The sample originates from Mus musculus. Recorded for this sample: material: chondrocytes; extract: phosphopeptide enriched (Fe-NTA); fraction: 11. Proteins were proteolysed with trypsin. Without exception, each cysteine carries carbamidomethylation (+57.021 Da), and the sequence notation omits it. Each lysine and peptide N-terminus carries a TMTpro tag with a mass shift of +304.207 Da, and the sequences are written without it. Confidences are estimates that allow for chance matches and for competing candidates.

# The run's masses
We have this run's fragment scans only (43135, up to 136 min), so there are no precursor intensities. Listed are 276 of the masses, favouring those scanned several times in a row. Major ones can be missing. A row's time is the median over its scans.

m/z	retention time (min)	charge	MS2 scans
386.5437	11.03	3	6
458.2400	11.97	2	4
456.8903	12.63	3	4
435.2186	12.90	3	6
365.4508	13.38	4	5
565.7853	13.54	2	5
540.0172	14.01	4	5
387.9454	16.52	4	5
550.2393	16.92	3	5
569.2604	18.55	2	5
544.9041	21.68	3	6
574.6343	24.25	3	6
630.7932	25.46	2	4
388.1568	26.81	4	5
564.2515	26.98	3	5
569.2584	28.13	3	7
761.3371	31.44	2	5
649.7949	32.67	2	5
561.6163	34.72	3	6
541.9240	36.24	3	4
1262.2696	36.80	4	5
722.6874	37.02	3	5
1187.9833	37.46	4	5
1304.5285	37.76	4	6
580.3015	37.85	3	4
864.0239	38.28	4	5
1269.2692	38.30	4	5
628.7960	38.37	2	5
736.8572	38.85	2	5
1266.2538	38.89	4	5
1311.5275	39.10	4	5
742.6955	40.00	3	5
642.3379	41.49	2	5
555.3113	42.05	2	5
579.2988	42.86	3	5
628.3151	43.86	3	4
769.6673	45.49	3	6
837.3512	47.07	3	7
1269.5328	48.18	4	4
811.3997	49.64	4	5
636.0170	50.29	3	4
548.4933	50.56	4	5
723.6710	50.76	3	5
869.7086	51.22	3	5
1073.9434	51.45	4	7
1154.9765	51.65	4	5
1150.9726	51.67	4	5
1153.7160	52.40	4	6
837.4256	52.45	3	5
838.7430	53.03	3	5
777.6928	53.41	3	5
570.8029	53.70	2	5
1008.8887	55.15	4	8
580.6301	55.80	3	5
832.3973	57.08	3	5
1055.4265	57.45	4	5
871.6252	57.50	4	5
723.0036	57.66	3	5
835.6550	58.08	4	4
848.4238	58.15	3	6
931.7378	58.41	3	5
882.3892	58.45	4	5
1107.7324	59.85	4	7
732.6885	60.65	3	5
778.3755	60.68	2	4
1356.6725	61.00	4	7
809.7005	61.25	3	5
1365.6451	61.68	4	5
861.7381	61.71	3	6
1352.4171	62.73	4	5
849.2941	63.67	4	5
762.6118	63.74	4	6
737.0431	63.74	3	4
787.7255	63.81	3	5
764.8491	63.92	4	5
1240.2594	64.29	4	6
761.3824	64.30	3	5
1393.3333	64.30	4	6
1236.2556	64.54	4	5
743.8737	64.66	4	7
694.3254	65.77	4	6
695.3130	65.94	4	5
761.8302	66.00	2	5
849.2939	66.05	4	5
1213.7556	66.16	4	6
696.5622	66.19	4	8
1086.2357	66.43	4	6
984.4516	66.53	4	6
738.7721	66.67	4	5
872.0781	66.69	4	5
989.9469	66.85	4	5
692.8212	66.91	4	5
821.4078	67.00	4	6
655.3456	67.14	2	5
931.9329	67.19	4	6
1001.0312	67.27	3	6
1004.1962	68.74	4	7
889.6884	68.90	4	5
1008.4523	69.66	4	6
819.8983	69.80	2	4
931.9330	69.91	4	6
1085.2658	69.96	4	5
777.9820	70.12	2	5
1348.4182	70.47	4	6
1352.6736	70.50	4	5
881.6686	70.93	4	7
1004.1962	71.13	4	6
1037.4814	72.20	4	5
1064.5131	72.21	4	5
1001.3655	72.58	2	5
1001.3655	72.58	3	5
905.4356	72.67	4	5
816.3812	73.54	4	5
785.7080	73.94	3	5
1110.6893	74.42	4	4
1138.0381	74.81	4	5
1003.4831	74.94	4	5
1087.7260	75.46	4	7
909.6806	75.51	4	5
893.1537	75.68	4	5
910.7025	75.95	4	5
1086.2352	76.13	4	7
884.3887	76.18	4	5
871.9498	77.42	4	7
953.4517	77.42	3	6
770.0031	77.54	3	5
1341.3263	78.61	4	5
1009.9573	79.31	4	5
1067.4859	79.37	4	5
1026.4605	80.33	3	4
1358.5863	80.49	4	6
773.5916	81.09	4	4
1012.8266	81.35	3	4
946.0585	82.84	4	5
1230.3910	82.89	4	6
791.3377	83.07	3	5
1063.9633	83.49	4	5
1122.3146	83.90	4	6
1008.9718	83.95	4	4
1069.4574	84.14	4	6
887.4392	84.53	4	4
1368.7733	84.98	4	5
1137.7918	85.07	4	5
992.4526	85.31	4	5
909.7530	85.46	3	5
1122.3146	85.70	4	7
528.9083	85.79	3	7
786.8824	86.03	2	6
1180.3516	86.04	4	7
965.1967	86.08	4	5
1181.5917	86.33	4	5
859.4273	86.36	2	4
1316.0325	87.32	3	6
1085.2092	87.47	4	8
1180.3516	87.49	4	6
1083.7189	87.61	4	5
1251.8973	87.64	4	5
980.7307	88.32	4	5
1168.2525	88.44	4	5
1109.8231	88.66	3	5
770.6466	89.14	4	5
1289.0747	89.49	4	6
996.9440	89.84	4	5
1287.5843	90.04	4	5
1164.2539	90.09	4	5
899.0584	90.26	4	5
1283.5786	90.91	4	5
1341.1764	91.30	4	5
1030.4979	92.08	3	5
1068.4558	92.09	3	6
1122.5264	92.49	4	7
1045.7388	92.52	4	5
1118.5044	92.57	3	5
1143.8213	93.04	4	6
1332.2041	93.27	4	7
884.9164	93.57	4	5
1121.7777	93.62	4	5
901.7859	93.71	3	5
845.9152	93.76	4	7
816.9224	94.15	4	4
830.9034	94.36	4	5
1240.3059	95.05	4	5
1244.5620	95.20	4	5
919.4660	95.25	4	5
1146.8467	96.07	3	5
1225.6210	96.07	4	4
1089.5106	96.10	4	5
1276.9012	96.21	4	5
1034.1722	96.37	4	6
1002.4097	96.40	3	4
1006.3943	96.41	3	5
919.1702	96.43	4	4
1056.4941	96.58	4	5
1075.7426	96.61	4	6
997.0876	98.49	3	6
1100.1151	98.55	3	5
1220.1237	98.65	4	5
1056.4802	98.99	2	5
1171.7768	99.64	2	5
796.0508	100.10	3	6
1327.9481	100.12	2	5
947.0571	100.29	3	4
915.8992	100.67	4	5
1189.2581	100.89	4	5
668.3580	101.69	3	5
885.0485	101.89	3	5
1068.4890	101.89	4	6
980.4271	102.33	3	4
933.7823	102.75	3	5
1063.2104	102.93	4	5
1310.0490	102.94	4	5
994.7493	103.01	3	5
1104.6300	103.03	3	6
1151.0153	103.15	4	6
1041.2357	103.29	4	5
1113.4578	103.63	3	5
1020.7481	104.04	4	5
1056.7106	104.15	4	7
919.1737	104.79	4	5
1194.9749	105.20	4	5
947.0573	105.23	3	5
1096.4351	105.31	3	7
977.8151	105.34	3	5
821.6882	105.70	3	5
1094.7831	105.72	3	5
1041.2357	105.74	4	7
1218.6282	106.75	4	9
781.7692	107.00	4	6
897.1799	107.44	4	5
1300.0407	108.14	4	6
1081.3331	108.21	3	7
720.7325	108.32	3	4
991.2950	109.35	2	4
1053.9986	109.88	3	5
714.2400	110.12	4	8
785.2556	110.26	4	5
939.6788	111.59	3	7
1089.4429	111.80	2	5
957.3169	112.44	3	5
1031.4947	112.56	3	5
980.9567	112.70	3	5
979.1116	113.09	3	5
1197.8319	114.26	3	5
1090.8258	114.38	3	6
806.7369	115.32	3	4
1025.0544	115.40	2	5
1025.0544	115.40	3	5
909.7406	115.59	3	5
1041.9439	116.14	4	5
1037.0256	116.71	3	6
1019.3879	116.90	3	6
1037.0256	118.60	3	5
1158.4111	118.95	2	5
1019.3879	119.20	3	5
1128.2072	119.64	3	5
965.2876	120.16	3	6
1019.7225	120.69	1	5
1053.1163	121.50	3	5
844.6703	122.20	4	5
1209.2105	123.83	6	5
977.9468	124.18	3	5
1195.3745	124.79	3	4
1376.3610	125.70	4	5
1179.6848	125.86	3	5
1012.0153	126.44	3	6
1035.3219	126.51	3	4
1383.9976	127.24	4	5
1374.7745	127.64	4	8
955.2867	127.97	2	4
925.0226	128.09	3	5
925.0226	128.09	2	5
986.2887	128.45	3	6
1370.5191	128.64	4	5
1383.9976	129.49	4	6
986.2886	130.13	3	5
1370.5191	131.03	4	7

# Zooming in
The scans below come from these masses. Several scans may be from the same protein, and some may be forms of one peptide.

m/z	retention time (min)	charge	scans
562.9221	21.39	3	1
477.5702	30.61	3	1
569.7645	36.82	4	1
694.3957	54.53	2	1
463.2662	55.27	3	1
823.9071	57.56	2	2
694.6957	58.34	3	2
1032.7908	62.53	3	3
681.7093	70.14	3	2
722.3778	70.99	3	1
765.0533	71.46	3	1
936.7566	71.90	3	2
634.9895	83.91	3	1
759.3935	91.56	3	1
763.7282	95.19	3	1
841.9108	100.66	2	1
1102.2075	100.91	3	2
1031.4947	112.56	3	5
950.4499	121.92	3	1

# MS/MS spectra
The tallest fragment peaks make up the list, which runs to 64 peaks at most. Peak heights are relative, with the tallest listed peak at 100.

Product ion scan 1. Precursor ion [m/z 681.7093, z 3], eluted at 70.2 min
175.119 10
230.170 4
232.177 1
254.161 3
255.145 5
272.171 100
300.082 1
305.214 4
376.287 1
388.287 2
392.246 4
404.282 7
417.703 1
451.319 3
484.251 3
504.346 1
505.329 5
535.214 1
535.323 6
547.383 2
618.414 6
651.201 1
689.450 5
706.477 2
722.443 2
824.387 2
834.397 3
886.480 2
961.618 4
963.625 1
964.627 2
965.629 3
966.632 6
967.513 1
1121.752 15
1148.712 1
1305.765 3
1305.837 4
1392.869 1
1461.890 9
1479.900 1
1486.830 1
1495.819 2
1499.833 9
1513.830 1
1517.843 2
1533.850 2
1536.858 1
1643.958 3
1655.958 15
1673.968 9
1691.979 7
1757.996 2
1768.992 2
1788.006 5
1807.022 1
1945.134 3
Fragment ions:
  175.119 y1
  272.171 y2
  484.251 y4
  392.246 b1
  505.329 b2
  618.414 b3
  689.450 b4
  1121.752 b5
  1305.837 b7
  1392.869 b8
  886.480 b11(2+)
  254.161 y2-H2O
  255.145 y2-NH3
  824.387 y8-H3PO4
  1461.890 b9-H3PO4
  1673.968 b11-H3PO4
  504.346 internal-AK
  651.201 internal-PSSS(+79.97)PD
  305.214 tag ion
Putative peptide: SILAKPSSS(+79.97)PDPR - probable
Source protein: Death-inducer obliterator 1 (Dido1, Q8C9B9)

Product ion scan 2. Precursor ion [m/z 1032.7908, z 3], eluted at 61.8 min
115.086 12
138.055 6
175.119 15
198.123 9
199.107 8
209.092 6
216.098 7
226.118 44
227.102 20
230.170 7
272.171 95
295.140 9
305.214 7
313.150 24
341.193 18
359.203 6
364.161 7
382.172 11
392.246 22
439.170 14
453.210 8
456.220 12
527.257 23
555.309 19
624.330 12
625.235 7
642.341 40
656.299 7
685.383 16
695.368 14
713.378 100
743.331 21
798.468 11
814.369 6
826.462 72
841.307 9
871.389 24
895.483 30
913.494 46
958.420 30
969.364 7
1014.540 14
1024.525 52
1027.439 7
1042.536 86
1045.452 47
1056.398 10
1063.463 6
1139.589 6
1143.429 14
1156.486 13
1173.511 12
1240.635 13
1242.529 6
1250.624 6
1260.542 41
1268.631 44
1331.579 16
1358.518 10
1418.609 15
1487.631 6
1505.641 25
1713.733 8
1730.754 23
Fragment ions:
  175.119 y1
  272.171 y2
  439.170 y3
  625.235 y5
  841.307 y7
  969.364 y9
  1056.398 y10
  1143.429 y11
  1358.518 y13
  392.246 b1
  555.309 b2
  642.341 b3
  713.378 b4
  826.462 b5
  913.494 b6
  1042.536 b7
  1139.589 b8
  1268.631 b9
  341.193 y3-H3PO4
  456.220 y4-H3PO4
  527.257 y5-H3PO4
  656.299 y6-H3PO4
  743.331 y7-H3PO4
  814.369 y8-H3PO4
  871.389 y9-H3PO4
  958.420 y10-H3PO4
  1045.452 y11-H3PO4
  1173.511 y12-H3PO4
  1260.542 y13-H3PO4
  1331.579 y14-H3PO4
  1418.609 y15-H3PO4
  1505.641 y16-H3PO4
  1730.754 y18-H3PO4
  624.330 b3-H2O
  695.368 b4-H2O
  895.483 b6-H2O
  1024.525 b7-H2O
  1250.624 b9-H2O
  685.383 a4
  798.468 a5
  1014.540 a7
  1240.635 a9
  198.123 internal-PQ-CO
  199.107 internal-EP-CO
  209.092 internal-EP-H2O
  216.098 internal-QS
  226.118 internal-PQ
  227.102 internal-EP
  295.140 internal-PQS-H2O
  313.150 internal-PQS
  305.214 tag ion
Putative peptide: SYSALSEPEPQSSASQSSGASEADS(+79.97)PR - confident
Source protein: Mediator of DNA damage checkpoint protein 1 (Mdc1, Q5PSV9)

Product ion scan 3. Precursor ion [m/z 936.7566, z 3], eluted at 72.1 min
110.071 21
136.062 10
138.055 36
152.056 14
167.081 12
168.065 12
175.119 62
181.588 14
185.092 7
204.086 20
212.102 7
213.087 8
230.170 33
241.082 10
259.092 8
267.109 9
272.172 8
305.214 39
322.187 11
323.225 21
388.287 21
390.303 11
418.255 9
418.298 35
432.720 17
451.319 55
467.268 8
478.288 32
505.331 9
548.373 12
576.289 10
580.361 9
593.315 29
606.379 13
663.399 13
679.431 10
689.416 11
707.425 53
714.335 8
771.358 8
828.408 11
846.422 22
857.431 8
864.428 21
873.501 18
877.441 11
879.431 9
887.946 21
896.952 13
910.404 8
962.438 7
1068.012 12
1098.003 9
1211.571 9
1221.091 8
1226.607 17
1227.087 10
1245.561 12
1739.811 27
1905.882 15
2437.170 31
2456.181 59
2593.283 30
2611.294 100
Fragment ions:
  175.119 y1
  478.288 y3
  593.315 y4
  864.428 y7
  432.720 y7(2+)
  1245.561 y10
  418.298 b1
  505.331 b2
  606.379 b3
  707.425 b4
  576.289 y4-NH3
  846.422 y7-H2O
  962.438 y8-NH3
  714.335 y12-H3PO4(2+)
  771.358 y13-H3PO4(2+)
  1739.811 y15-H3PO4
  689.416 b4-H2O
  873.501 b6-H3PO4
  390.303 a1
  679.431 a4
  110.071 immonium H
  305.214 tag ion
Putative peptide: LSTTPS(+79.97)PTNS(+79.97)LHEDGVDDFRR - probable
Source protein: TOX high mobility group box family member 4 (Tox4, Q8BU11)

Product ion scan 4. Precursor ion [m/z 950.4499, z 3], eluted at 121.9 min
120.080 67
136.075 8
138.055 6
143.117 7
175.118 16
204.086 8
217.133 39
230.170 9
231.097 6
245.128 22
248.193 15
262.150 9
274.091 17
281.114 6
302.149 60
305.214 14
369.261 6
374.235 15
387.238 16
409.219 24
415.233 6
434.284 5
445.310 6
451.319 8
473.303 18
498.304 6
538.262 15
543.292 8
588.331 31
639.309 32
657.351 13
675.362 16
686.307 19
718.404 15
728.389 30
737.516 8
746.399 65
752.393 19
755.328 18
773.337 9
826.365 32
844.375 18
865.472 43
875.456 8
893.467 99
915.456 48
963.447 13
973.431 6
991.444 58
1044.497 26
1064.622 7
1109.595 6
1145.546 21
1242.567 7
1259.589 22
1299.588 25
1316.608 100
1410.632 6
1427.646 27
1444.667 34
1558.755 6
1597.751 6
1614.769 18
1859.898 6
Fragment ions:
  175.118 y1
  262.150 y2
  409.219 y3
  538.262 y4
  639.309 y5
  752.393 y6
  915.456 y7
  1044.497 y8
  1145.546 y9
  1259.589 y10
  1316.608 y11
  1444.667 y12
  1614.769 y14
  686.307 b3
  773.337 b4
  844.375 b5
  991.444 b6
  1242.567 y10-NH3
  1299.588 y11-NH3
  1427.646 y12-NH3
  1597.751 y14-NH3
  473.303 b2-H3PO4
  588.331 b3-H3PO4
  675.362 b4-H3PO4
  755.328 b4-H2O
  746.399 b5-H3PO4
  826.365 b5-H2O
  893.467 b6-H3PO4
  973.431 b6-H2O
  963.447 a6
  217.133 internal-FP-CO
  231.097 internal-TE
  245.128 internal-FP
  302.149 internal-PFG
  415.233 internal-PFGL
  543.292 internal-PFGLQ
  120.080 immonium F
  136.075 immonium Y
  305.214 tag ion
Putative peptide: S(+79.97)VDSAFPFGLQGNTEYLTEFSR - confident
Source protein: Cingulin-like protein 1 (Cgnl1, Q6AW69)

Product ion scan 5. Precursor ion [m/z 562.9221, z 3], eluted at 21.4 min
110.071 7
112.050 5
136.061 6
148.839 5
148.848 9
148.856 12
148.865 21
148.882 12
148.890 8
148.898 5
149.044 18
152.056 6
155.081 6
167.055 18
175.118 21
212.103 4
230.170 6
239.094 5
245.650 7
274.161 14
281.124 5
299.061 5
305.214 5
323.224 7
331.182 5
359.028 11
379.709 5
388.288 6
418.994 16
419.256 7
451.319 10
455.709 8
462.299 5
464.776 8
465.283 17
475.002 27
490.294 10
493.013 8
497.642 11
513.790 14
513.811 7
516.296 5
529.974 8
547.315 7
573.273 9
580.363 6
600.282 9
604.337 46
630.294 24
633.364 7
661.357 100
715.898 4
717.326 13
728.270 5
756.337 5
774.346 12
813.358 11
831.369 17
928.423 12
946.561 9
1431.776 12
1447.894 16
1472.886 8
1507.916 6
Fragment ions:
  175.118 y1
  728.270 y7
  419.256 b2
  490.294 b3
  547.315 b4
  604.337 b5
  661.357 b6
  573.273 y6-H3PO4
  630.294 y7-H3PO4
  717.326 y8-H3PO4
  774.346 y9-H3PO4
  831.369 y10-H3PO4
  928.423 y11-H3PO4
  462.299 a3
  633.364 a6
  212.103 internal-GGP
  305.214 tag ion
Putative peptide: GGAGGGPGGSGGGS(+79.97)SQR - possible; GGAGGGPGGSGGGSS(+79.97)QR - unlikely
Source protein: Phosphofurin acidic cluster sorting protein 1 (Pacs1, Q8K212)

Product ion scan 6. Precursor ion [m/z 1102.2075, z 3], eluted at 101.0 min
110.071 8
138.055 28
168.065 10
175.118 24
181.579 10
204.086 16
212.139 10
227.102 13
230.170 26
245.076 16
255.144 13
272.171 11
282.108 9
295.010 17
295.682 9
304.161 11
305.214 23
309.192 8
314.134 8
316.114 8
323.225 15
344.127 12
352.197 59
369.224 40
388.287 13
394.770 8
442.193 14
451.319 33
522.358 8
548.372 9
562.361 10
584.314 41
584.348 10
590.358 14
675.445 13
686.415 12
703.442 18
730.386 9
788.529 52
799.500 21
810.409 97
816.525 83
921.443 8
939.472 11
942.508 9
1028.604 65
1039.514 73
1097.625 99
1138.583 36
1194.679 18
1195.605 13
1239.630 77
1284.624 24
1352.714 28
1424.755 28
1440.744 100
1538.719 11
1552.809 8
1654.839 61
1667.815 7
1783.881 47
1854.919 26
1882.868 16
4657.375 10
Fragment ions:
  175.118 y1
  272.171 y2
  369.224 y3
  584.314 y5
  810.409 y7
  1039.514 y9
  1138.583 y10
  1239.630 y11
  1352.714 y12
  1667.815 y15
  590.358 b2
  295.682 b2(2+)
  703.442 b3
  816.525 b4
  1028.604 b6
  1195.605 b7
  1538.719 b10
  255.144 y2-NH3
  352.197 y3-NH3
  921.443 y8-NH3
  686.415 b3-NH3
  799.500 b4-NH3
  1097.625 b7-H3PO4
  1194.679 b8-H3PO4
  1440.744 b10-H3PO4
  1654.839 b12-H3PO4
  1783.881 b13-H3PO4
  1854.919 b14-H3PO4
  562.361 a2
  675.445 a3
  788.529 a4
  227.102 internal-PE
  245.076 internal-DE
  314.134 internal-PES
  316.114 internal-DEA
  344.127 internal-PMD
  442.193 internal-QPES
  305.214 tag ion
Putative peptide: REIIPDS(+79.97)PMDVDEALTVTQPESQPPR - confident
Source protein: Mediator of DNA damage checkpoint protein 1 (Mdc1, Q5PSV9)

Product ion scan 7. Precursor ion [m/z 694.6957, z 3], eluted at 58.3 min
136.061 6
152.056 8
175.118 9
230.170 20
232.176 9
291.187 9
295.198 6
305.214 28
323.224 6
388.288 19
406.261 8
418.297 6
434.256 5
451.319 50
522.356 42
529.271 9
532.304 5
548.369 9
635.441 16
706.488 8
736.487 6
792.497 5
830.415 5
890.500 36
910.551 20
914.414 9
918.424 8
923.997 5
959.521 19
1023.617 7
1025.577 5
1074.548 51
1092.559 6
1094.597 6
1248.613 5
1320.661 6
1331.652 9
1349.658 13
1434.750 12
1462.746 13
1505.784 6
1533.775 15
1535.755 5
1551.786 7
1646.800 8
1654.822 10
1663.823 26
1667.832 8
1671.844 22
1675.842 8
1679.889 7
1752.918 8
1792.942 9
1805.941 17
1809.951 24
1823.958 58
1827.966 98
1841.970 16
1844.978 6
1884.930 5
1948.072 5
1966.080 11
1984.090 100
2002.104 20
Fragment ions:
  451.319 y1
  522.356 y2
  635.441 y3
  736.487 y4
  910.551 y6
  1025.577 y7
  418.297 b1
  890.500 b5
  1094.597 y8-H3PO4
  959.521 b6-H3PO4
  1074.548 b7-H3PO4
  1248.613 b9-H3PO4
  1349.658 b10-H3PO4
  1462.746 b11-H3PO4
  1533.775 b12-H3PO4
  305.214 tag ion
Putative peptide: LNRSDS(+79.97)DSSTLAK - probable
Source protein: Protein WWC2 (Wwc2, Q6NXJ0)

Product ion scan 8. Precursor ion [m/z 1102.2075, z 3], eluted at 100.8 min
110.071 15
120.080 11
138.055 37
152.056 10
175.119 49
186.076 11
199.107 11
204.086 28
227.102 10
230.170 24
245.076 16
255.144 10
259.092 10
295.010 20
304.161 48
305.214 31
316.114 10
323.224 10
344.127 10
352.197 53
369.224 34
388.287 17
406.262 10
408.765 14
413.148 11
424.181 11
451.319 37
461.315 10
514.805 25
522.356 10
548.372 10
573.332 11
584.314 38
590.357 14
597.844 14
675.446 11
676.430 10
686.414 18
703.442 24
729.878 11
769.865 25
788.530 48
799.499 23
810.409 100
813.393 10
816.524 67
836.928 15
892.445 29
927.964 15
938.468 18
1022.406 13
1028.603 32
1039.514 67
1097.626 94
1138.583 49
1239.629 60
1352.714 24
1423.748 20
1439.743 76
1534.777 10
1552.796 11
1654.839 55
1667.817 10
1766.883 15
Same precursor as scan 6 and at about the same time. Recurring here: that scan's y3, y5, y7, y9, y10, y11, y12 and y15.
Fragment ions:
  175.119 y1
  369.224 y3
  584.314 y5
  810.409 y7
  938.468 y8
  1039.514 y9
  1138.583 y10
  1239.629 y11
  1352.714 y12
  1423.748 y13
  1552.796 y14
  1667.817 y15
  1766.883 y16
  461.315 b1
  590.357 b2
  703.442 b3
  816.524 b4
  408.765 b4(2+)
  1028.603 b6
  514.805 b6(2+)
  769.865 b10(2+)
  255.144 y2-NH3
  352.197 y3-NH3
  1534.777 y14-H2O
  573.332 b2-NH3
  686.414 b3-NH3
  799.499 b4-NH3
  1097.626 b7-H3PO4
  597.844 b8-H3PO4(2+)
  1654.839 b12-H3PO4
  892.445 b13-H3PO4(2+)
  927.964 b14-H3PO4(2+)
  675.446 a3
  788.530 a4
  199.107 internal-PE-CO
  227.102 internal-PE
  245.076 internal-DE
  316.114 internal-DEA
  344.127 internal-PMD
  305.214 tag ion
Putative peptide: REIIPDS(+79.97)PMDVDEALTVTQPESQPPR - confident
Source protein: Mediator of DNA damage checkpoint protein 1 (Mdc1, Q5PSV9)

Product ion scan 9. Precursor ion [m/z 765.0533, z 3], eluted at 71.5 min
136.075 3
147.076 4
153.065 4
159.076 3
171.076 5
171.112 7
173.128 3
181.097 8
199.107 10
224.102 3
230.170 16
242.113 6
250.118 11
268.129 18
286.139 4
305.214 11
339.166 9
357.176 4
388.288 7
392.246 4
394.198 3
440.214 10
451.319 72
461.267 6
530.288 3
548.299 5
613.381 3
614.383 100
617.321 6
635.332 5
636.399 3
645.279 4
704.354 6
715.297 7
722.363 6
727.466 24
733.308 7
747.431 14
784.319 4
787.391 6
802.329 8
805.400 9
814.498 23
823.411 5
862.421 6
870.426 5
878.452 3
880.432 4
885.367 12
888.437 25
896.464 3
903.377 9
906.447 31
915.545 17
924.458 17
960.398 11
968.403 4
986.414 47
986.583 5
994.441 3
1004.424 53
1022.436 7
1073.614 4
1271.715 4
Fragment ions:
  451.319 y1
  614.383 y2
  727.466 y3
  814.498 y4
  915.545 y5
  986.583 y6
  1073.614 y7
  1271.715 y9
  392.246 b1
  733.308 b4
  1022.436 b7
  461.267 b2-H3PO4
  548.299 b3-H3PO4
  635.332 b4-H3PO4
  715.297 b4-H2O
  722.363 b5-H3PO4
  802.329 b5-H2O
  823.411 b6-H3PO4
  903.377 b6-H2O
  924.458 b7-H3PO4
  1004.424 b7-H2O
  994.441 a7
  159.076 internal-SA
  171.112 internal-TP-CO
  181.097 internal-TP-H2O
  199.107 internal-TP
  268.129 internal-PTS-H2O
  286.139 internal-PTS
  357.176 internal-PTSA
  136.075 immonium Y
  305.214 tag ion
Putative peptide: SS(+79.97)SSSTTPTSATSLYK - likely; SSS(+79.97)SSTTPTSATSLYK - unlikely
Source protein: Cingulin-like protein 1 (Cgnl1, Q6AW69)

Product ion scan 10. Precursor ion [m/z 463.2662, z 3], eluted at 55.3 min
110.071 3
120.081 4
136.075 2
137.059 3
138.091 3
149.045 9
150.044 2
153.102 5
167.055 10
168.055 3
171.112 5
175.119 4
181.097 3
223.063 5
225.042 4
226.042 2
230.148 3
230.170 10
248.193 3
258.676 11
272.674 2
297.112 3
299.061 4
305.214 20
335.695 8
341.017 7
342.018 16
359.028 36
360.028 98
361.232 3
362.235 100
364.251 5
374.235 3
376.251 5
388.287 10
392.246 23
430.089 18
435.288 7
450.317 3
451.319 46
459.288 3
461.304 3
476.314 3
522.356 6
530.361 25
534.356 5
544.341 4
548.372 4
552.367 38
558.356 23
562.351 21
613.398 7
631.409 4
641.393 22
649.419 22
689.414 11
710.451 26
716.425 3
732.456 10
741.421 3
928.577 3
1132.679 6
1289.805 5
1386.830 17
Fragment ions:
  451.319 y1
  552.367 y2
  649.419 y3
  362.235 b1
  459.288 b2
  558.356 b3
  534.356 y2-H2O
  631.409 y3-H2O
  732.456 y4-H3PO4
  928.577 y6-H3PO4
  641.393 b4-H3PO4
  530.361 a3
  305.214 tag ion
Putative peptide: GPVT(+79.97)PTK - confident
Source protein: Transcription factor MafK (Mafk, Q61827)

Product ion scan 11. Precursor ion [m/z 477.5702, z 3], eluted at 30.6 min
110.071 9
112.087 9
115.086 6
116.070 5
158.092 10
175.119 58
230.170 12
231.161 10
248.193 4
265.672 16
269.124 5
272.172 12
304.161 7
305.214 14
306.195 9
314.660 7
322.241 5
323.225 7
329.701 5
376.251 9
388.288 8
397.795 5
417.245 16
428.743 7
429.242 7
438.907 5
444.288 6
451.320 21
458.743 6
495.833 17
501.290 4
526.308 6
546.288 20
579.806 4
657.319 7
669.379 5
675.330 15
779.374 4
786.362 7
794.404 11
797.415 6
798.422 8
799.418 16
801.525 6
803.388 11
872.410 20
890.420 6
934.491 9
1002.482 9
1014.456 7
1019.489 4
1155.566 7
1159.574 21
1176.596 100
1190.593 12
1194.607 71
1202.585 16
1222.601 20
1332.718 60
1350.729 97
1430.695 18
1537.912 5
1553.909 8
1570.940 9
Fragment ions:
  175.119 y1
  304.161 y2
  417.245 y3
  546.288 y4
  675.330 y5
  803.388 y6
  231.161 b1(2+)
  314.660 b2(2+)
  1014.456 b5
  158.092 y1-NH3
  657.319 y5-H2O
  786.362 y6-NH3
  872.410 y7-H3PO4
  265.672 b2-H3PO4(2+)
  329.701 b3-H3PO4(2+)
  458.743 b5-H3PO4(2+)
  579.806 b7-H3PO4(2+)
  1430.695 precursor
  112.087 immonium R-NH3
  305.214 tag ion
Putative peptide: RS(+79.97)QEELER - confident
Source protein: Protein WWC2 (Wwc2, Q6NXJ0)

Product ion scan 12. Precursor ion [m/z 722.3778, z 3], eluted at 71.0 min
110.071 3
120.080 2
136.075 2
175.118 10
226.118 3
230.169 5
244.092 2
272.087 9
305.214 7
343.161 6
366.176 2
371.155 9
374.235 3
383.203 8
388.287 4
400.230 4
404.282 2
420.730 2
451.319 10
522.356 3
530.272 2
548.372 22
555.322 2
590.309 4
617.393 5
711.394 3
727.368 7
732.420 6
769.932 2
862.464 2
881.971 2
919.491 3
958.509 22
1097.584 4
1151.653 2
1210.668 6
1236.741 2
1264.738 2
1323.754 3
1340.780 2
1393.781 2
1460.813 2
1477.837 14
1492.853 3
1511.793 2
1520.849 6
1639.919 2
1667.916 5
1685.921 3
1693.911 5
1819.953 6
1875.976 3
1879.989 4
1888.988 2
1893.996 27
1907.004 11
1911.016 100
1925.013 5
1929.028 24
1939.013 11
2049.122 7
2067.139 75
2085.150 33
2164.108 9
Fragment ions:
  175.118 y1
  400.230 y3
  958.509 y8
  1340.780 y11
  1477.837 y12
  1693.911 y14
  383.203 y3-NH3
  530.272 y4-NH3
  1097.584 y9-NH3
  1210.668 y10-NH3
  1323.754 y11-NH3
  1460.813 y12-NH3
  590.309 b3-H3PO4
  727.368 b4-H3PO4
  420.730 b5-H3PO4(2+)
  555.322 b7-H3PO4(2+)
  711.394 b10-H3PO4(2+)
  1520.849 b11-H3PO4
  1667.916 b12-H3PO4
  110.071 immonium H
  120.080 immonium F
  305.214 tag ion
Putative peptide: S(+79.97)SEHLLRPSQVFPQR - confident
Source protein: Cingulin-like protein 1 (Cgnl1, Q6AW69)

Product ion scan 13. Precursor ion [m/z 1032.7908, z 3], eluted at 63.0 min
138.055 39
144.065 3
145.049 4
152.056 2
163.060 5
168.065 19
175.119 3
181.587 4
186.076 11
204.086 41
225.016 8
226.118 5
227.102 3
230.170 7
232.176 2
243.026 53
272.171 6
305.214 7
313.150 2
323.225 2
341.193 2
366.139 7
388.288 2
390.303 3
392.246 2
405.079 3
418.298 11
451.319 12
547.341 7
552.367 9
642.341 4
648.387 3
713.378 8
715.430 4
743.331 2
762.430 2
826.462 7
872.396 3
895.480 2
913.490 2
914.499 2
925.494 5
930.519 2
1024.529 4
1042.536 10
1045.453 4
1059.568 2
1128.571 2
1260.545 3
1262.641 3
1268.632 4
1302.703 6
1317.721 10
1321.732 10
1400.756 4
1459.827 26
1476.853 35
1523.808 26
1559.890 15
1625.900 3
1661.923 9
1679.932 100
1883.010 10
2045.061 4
Same precursor as scan 2. Recurring here: that scan's b3, b4, b5, b6, b7, b9, y1 and y2.
Fragment ions:
  175.119 y1
  272.171 y2
  392.246 b1
  642.341 b3
  713.378 b4
  826.462 b5
  913.490 b6
  1042.536 b7
  1268.632 b9
  341.193 y3-H3PO4
  743.331 y7-H3PO4
  1045.453 y11-H3PO4
  1260.545 y13-H3PO4
  895.480 b6-H2O
  1024.529 b7-H2O
  305.214 tag ion
  914.499 b6 M+1
Putative peptide: SYSALSEPEPQSSASQSSGASEADS(+79.97)PR - likely; SYSALSEPEPQSSASQSSGAS(+79.97)EADSPR - unlikely
Source protein: Mediator of DNA damage checkpoint protein 1 (Mdc1, Q5PSV9)

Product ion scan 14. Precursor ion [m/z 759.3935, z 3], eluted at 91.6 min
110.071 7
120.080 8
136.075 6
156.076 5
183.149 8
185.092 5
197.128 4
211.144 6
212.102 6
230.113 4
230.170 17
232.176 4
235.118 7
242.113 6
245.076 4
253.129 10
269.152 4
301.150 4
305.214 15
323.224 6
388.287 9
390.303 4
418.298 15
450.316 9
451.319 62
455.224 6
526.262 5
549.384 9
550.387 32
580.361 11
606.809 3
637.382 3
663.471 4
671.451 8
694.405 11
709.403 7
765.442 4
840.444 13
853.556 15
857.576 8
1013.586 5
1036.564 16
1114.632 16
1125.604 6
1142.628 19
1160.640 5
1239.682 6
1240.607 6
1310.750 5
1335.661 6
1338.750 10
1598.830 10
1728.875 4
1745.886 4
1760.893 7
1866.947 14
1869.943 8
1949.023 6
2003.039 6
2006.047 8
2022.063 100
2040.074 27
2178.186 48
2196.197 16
Fragment ions:
  451.319 y1
  580.361 y2
  709.403 y3
  840.444 y4
  1036.564 y6
  418.298 b1
  671.451 b3
  1240.607 b7
  1760.893 y12-H3PO4
  853.556 b5-H3PO4
  1013.586 b6-H3PO4
  1142.628 b7-H3PO4
  1239.682 b8-H3PO4
  1338.750 b9-H3PO4
  1598.830 b11-H3PO4
  390.303 a1
  305.214 tag ion
Putative peptide: LPRLS(+79.97)CEPVMEEK - confident
Source protein: Cdc42 effector protein 3 (Cdc42ep3, Q9CQC5)

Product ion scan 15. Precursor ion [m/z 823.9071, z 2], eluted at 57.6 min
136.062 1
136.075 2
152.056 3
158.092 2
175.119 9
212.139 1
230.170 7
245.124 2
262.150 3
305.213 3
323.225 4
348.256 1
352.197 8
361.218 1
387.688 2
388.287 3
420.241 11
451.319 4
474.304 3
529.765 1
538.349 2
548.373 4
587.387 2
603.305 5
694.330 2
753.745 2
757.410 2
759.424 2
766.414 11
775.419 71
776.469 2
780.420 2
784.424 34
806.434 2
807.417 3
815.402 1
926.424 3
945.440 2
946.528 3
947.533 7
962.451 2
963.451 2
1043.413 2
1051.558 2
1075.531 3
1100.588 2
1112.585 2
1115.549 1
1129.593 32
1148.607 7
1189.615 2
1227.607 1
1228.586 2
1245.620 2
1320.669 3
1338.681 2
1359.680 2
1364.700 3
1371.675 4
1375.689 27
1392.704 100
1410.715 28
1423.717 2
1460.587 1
Fragment ions:
  175.119 y1
  262.150 y2
  361.218 y3
  474.304 y4
  587.387 y5
  946.528 y9
  420.241 b1
  158.092 y1-NH3
  245.124 y2-NH3
  1129.593 y12-H3PO4
  603.305 b4-H3PO4
  962.451 b8-H3PO4
  1075.531 b9-H3PO4
  305.213 tag ion
Putative peptide: DGGS(+79.97)GNSTIIVSR - confident
Source protein: E3 ubiquitin-protein ligase HUWE1 (Huwe1, Q7TMY8)

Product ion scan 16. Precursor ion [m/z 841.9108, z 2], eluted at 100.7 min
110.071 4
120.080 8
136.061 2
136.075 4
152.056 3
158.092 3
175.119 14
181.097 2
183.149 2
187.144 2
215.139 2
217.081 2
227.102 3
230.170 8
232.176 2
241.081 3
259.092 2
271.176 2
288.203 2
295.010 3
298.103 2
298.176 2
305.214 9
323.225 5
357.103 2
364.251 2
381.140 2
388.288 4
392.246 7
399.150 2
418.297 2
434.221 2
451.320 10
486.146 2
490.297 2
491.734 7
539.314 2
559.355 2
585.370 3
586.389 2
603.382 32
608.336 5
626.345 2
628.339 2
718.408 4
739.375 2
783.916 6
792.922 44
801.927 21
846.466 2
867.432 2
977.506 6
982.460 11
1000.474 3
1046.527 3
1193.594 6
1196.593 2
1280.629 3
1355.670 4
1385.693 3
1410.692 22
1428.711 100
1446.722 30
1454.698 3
Fragment ions:
  175.119 y1
  288.203 y2
  490.297 y4
  603.382 y5
  718.408 y6
  846.466 y7
  977.506 y8
  392.246 b1
  539.314 b2
  158.092 y1-NH3
  271.176 y2-NH3
  585.370 y5-H2O
  1046.527 y9-H3PO4
  1193.594 y10-H3PO4
  608.336 b3-H3PO4
  739.375 b4-H3PO4
  867.432 b5-H3PO4
  982.460 b6-H3PO4
  1196.593 b8-H3PO4
  364.251 a1
  792.922 precursor-H3PO4(2+)
  120.080 immonium F
  305.214 tag ion
Putative peptide: SFS(+79.97)MQDLTTIR - confident
Source protein: Receptor expression-enhancing protein 1 (Reep1, Q8BGH4)

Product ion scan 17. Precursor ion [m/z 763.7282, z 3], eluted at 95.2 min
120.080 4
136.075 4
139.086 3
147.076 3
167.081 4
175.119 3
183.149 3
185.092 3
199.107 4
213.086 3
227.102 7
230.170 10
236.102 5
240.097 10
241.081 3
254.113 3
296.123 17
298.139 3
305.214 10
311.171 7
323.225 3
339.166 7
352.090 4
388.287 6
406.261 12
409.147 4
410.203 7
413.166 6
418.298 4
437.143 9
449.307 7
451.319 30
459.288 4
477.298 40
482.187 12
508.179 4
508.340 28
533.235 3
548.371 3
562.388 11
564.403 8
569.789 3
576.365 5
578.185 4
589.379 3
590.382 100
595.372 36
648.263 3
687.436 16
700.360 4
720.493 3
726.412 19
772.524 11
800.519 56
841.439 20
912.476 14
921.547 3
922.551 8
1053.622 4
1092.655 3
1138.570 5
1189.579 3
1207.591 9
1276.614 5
Fragment ions:
  451.319 y1
  508.340 y2
  595.372 y3
  726.412 y4
  841.439 y5
  912.476 y6
  1138.570 y8
  569.789 y8(2+)
  406.261 b1
  477.298 b2
  590.382 b3
  687.436 b4
  800.519 b5
  1207.591 y9-H3PO4
  459.288 b2-H2O
  1053.622 b8-H3PO4
  449.307 a2
  562.388 a3
  772.524 a5
  167.081 internal-PS-H2O
  185.092 internal-PS
  199.107 internal-PE-CO
  227.102 internal-PE
  298.139 internal-PEA
  352.090 internal-PSS(+79.97)
  413.166 internal-PEAD
  578.185 internal-PSS(+79.97)PE
  305.214 tag ion
Putative peptide: TAIPLPSS(+79.97)PEADMSGK - probable; TAIPLPS(+79.97)SPEADMSGK - unlikely
Source protein: NUAK family SNF1-like kinase 1 (Nuak1, Q641K5)

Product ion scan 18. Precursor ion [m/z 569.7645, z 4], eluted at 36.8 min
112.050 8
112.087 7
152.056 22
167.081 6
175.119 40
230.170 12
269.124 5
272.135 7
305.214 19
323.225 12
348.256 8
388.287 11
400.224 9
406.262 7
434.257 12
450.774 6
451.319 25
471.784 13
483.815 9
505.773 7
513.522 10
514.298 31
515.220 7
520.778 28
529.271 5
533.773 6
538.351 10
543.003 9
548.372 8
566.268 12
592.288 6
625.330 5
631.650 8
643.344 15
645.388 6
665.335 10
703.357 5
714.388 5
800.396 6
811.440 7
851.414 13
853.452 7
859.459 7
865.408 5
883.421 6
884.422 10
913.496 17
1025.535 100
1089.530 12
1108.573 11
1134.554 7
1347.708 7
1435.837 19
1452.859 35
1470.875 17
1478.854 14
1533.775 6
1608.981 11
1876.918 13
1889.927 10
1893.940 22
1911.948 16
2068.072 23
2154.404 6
Fragment ions:
  175.119 y1
  514.298 y4
  643.344 y5
  400.224 y6(2+)
  1025.535 y8
  434.257 b1
  625.330 y5-H2O
  1108.573 y9-H3PO4
  703.357 b4-CH4SO
  859.459 b5-CH4SO
  406.262 a1
  112.087 immonium R-NH3
  305.214 tag ion
Putative peptide: EM(+15.99)ADRM(+15.99)T(+79.97)PEREPLER - confident
Source protein: Mediator of DNA damage checkpoint protein 1 (Mdc1, Q5PSV9)

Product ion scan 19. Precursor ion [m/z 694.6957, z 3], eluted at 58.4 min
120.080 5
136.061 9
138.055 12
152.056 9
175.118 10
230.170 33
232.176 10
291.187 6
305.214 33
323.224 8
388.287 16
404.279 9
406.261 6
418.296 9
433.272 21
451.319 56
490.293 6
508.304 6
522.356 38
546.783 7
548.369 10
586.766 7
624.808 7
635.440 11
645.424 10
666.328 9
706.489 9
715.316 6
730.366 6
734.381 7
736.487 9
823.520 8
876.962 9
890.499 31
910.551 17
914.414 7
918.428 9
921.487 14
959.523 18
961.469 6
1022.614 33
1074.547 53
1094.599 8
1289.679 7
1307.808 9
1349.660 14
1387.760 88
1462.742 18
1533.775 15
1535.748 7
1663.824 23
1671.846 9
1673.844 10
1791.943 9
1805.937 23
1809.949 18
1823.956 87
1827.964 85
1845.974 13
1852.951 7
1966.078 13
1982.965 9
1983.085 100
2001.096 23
Same precursor as scan 7 and at about the same time. Shared peaks include that scan's b1, b5, y1, y2, y3, y4 and y6.
Fragment ions:
  451.319 y1
  522.356 y2
  635.440 y3
  736.487 y4
  823.520 y5
  910.551 y6
  418.296 b1
  890.499 b5
  586.766 b7(2+)
  1094.599 y8-H3PO4
  959.523 b6-H3PO4
  1074.547 b7-H3PO4
  624.808 b9-H3PO4(2+)
  1349.660 b10-H3PO4
  715.316 b10-H2O(2+)
  1462.742 b11-H3PO4
  1533.775 b12-H3PO4
  305.214 tag ion
Putative peptide: LNRSDS(+79.97)DSSTLAK - probable
Source protein: Protein WWC2 (Wwc2, Q6NXJ0)

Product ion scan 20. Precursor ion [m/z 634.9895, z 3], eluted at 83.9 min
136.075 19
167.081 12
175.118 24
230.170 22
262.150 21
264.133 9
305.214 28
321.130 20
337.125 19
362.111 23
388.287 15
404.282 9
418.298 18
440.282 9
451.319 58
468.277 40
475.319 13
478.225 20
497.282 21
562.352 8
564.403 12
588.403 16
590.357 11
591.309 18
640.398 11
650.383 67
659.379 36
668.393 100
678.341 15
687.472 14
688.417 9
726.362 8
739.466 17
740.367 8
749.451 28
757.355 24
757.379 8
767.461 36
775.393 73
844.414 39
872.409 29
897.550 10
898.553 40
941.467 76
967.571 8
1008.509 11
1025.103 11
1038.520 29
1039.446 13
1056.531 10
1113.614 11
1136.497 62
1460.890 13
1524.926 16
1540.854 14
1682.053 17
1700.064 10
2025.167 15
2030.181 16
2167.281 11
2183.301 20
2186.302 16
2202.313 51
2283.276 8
Fragment ions:
  175.118 y1
  262.150 y2
  478.225 y4
  591.309 y5
  678.341 y6
  775.393 y7
  1039.446 y9
  1136.497 y10
  468.277 b1
  668.393 b3
  767.461 b4
  757.379 y7-H2O
  844.414 y8-H3PO4
  941.467 y9-H3PO4
  1038.520 y10-H3PO4
  650.383 b3-H2O
  749.451 b4-H2O
  440.282 a1
  640.398 a3
  739.466 a4
  362.111 internal-PPS(+79.97)
  136.075 immonium Y
  305.214 tag ion
Putative peptide: YLSVPPS(+79.97)PSISESR - confident
Source protein: Death-inducer obliterator 1 (Dido1, Q8C9B9)

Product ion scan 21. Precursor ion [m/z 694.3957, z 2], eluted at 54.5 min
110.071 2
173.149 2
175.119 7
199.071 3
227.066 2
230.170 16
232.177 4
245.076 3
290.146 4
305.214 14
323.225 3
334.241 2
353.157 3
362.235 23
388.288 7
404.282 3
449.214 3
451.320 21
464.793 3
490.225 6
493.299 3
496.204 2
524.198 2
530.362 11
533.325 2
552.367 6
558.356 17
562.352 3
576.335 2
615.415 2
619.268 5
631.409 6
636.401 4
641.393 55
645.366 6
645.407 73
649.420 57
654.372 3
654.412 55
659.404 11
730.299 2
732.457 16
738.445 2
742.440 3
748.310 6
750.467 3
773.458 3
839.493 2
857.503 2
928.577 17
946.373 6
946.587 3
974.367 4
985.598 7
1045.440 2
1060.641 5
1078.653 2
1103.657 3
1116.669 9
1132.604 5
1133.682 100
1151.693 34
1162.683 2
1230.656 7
The same neutral mass as scan 10, at another charge. Shared peaks include that scan's b1, b3, y1, y2 and y3.
Fragment ions:
  451.320 y1
  552.367 y2
  649.420 y3
  362.235 b1
  558.356 b3
  631.409 y3-H2O
  732.457 y4-H3PO4
  928.577 y6-H3PO4
  464.793 y6-H3PO4(2+)
  641.393 b4-H3PO4
  738.445 b5-H3PO4
  839.493 b6-H3PO4
  334.241 a1
  530.362 a3
  645.407 precursor-H3PO4(2+)
  305.214 tag ion
Putative peptide: GPVT(+79.97)PTK - confident
Source protein: Transcription factor MafK (Mafk, Q61827)

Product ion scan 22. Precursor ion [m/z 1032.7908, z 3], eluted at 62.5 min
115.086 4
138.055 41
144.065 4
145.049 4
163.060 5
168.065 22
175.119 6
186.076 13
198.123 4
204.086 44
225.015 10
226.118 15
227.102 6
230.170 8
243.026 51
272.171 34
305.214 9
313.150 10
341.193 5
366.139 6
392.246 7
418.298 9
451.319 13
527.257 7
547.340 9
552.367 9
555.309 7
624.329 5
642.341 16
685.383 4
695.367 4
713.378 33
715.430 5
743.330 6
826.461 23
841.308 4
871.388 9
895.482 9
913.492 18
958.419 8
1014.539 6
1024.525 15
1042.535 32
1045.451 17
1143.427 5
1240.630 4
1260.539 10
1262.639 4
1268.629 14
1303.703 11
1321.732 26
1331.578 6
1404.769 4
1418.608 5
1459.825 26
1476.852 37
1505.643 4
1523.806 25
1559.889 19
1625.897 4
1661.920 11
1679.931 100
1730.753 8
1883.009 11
Same precursor as scan 2. The peaks in common include scan 2's b5, b6, b7, b9, y1, y2, y7 and y11.
Fragment ions:
  175.119 y1
  272.171 y2
  841.308 y7
  1143.427 y11
  392.246 b1
  555.309 b2
  642.341 b3
  713.378 b4
  826.461 b5
  913.492 b6
  1042.535 b7
  1268.629 b9
  341.193 y3-H3PO4
  527.257 y5-H3PO4
  743.330 y7-H3PO4
  871.388 y9-H3PO4
  958.419 y10-H3PO4
  1045.451 y11-H3PO4
  1260.539 y13-H3PO4
  1331.578 y14-H3PO4
  1418.608 y15-H3PO4
  1505.643 y16-H3PO4
  1730.753 y18-H3PO4
  624.329 b3-H2O
  695.367 b4-H2O
  895.482 b6-H2O
  1024.525 b7-H2O
  685.383 a4
  1014.539 a7
  1240.630 a9
  313.150 internal-PQS
  305.214 tag ion
Putative peptide: SYSALSEPEPQSSASQSSGASEADS(+79.97)PR - confident
Source protein: Mediator of DNA damage checkpoint protein 1 (Mdc1, Q5PSV9)

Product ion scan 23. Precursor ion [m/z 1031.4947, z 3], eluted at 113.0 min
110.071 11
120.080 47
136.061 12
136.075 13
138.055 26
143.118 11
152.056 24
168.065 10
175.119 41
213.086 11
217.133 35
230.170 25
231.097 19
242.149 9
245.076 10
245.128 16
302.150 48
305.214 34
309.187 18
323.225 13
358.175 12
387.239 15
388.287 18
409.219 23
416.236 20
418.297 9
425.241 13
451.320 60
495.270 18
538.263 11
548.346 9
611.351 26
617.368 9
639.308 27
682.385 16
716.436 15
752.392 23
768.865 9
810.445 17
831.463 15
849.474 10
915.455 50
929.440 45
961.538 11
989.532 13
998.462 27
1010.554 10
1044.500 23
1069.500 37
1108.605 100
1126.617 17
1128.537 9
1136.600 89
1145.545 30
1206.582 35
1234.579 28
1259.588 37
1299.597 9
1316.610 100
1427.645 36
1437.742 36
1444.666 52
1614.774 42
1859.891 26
Against scan 4, this peptide measures about 243.13 Da heavier. The peaks in common include scan 4's y6, y7, y8, y9, y10, y11, y12 and y14. Shifted by that mass: scan 4's b3 to 929.440 (b5 here), b6 to 1234.579 (b8 here).
Fragment ions:
  175.119 y1
  409.219 y3
  538.263 y4
  639.308 y5
  752.392 y6
  915.455 y7
  1044.500 y8
  1145.545 y9
  1259.588 y10
  1316.610 y11
  1444.666 y12
  1614.774 y14
  548.346 b2
  358.175 b3(2+)
  929.440 b5
  1234.579 b8
  1427.645 y12-NH3
  617.368 b3-H3PO4
  309.187 b3-H3PO4(2+)
  716.436 b4-H3PO4
  831.463 b5-H3PO4
  416.236 b5-H3PO4(2+)
  998.462 b6-H2O
  989.532 b7-H3PO4
  1069.500 b7-H2O
  495.270 b7-H3PO4(2+)
  1136.600 b8-H3PO4
  1437.742 b11-H3PO4
  1206.582 a8
  213.086 internal-TE-H2O
  217.133 internal-FP-CO
  231.097 internal-TE
  242.149 internal-LQ
  245.128 internal-FP
  302.150 internal-PFG
  120.080 immonium F
  136.075 immonium Y
  305.214 tag ion
Putative peptide: SRS(+79.97)VDSAFPFGLQGNTEYLTEFSR - probable
Source protein: Cingulin-like protein 1 (Cgnl1, Q6AW69)

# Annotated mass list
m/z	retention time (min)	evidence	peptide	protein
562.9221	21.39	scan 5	GGAGGGPGGSGGGS(+79.97)SQR (site uncertain)	Pacs1
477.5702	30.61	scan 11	RS(+79.97)QEELER	Wwc2
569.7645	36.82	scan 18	EM(+15.99)ADRM(+15.99)T(+79.97)PEREPLER	Mdc1
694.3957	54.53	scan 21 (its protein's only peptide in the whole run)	GPVT(+79.97)PTK	Mafk (rests on one peptide)
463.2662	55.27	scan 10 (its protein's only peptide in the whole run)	GPVT(+79.97)PTK	Mafk (rests on one peptide)
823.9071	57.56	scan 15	DGGS(+79.97)GNSTIIVSR	Huwe1
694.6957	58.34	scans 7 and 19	LNRSDS(+79.97)DSSTLAK	Wwc2
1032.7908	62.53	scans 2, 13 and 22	SYSALSEPEPQSSASQSSGASEADS(+79.97)PR	Mdc1
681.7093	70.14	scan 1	SILAKPSSS(+79.97)PDPR	Dido1
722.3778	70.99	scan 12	S(+79.97)SEHLLRPSQVFPQR	Cgnl1
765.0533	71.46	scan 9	SS(+79.97)SSSTTPTSATSLYK (site uncertain)	Cgnl1
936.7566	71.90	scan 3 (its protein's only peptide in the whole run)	LSTTPS(+79.97)PTNS(+79.97)LHEDGVDDFRR	Tox4 (rests on one peptide)
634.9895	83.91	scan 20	YLSVPPS(+79.97)PSISESR	Dido1
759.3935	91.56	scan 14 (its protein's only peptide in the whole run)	LPRLS(+79.97)CEPVMEEK	Cdc42ep3 (rests on one peptide)
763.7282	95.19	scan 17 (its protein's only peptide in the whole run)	TAIPLPSS(+79.97)PEADMSGK (site uncertain)	Nuak1 (rests on one peptide)
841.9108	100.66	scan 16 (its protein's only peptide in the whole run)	SFS(+79.97)MQDLTTIR	Reep1 (rests on one peptide)
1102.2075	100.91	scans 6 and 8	REIIPDS(+79.97)PMDVDEALTVTQPESQPPR	Mdc1
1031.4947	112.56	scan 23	SRS(+79.97)VDSAFPFGLQGNTEYLTEFSR	Cgnl1
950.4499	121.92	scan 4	S(+79.97)VDSAFPFGLQGNTEYLTEFSR	Cgnl1

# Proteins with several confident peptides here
- Scans 1 and 20: 2 peptides of Death-inducer obliterator 1 (Dido1, Q8C9B9). These scans cover residues 1008-1034 of its 2256 residues.
- Scans 2, 6, 8, 13, 18 and 22: 3 peptides of Mediator of DNA damage checkpoint protein 1 (Mdc1, Q5PSV9). These scans cover residues 455-480, 776-790 and 1419-1445 of its 1707 residues.
- Scans 4, 9, 12 and 23: 4 peptides of Cingulin-like protein 1 (Cgnl1, Q6AW69). These scans cover residues 297-312, 387-410 and 415-429 of its 1297 residues.
- Scans 7, 11 and 19: 2 peptides of Protein WWC2 (Wwc2, Q6NXJ0). These scans cover residues 366-373 and 1012-1024 of its 1187 residues.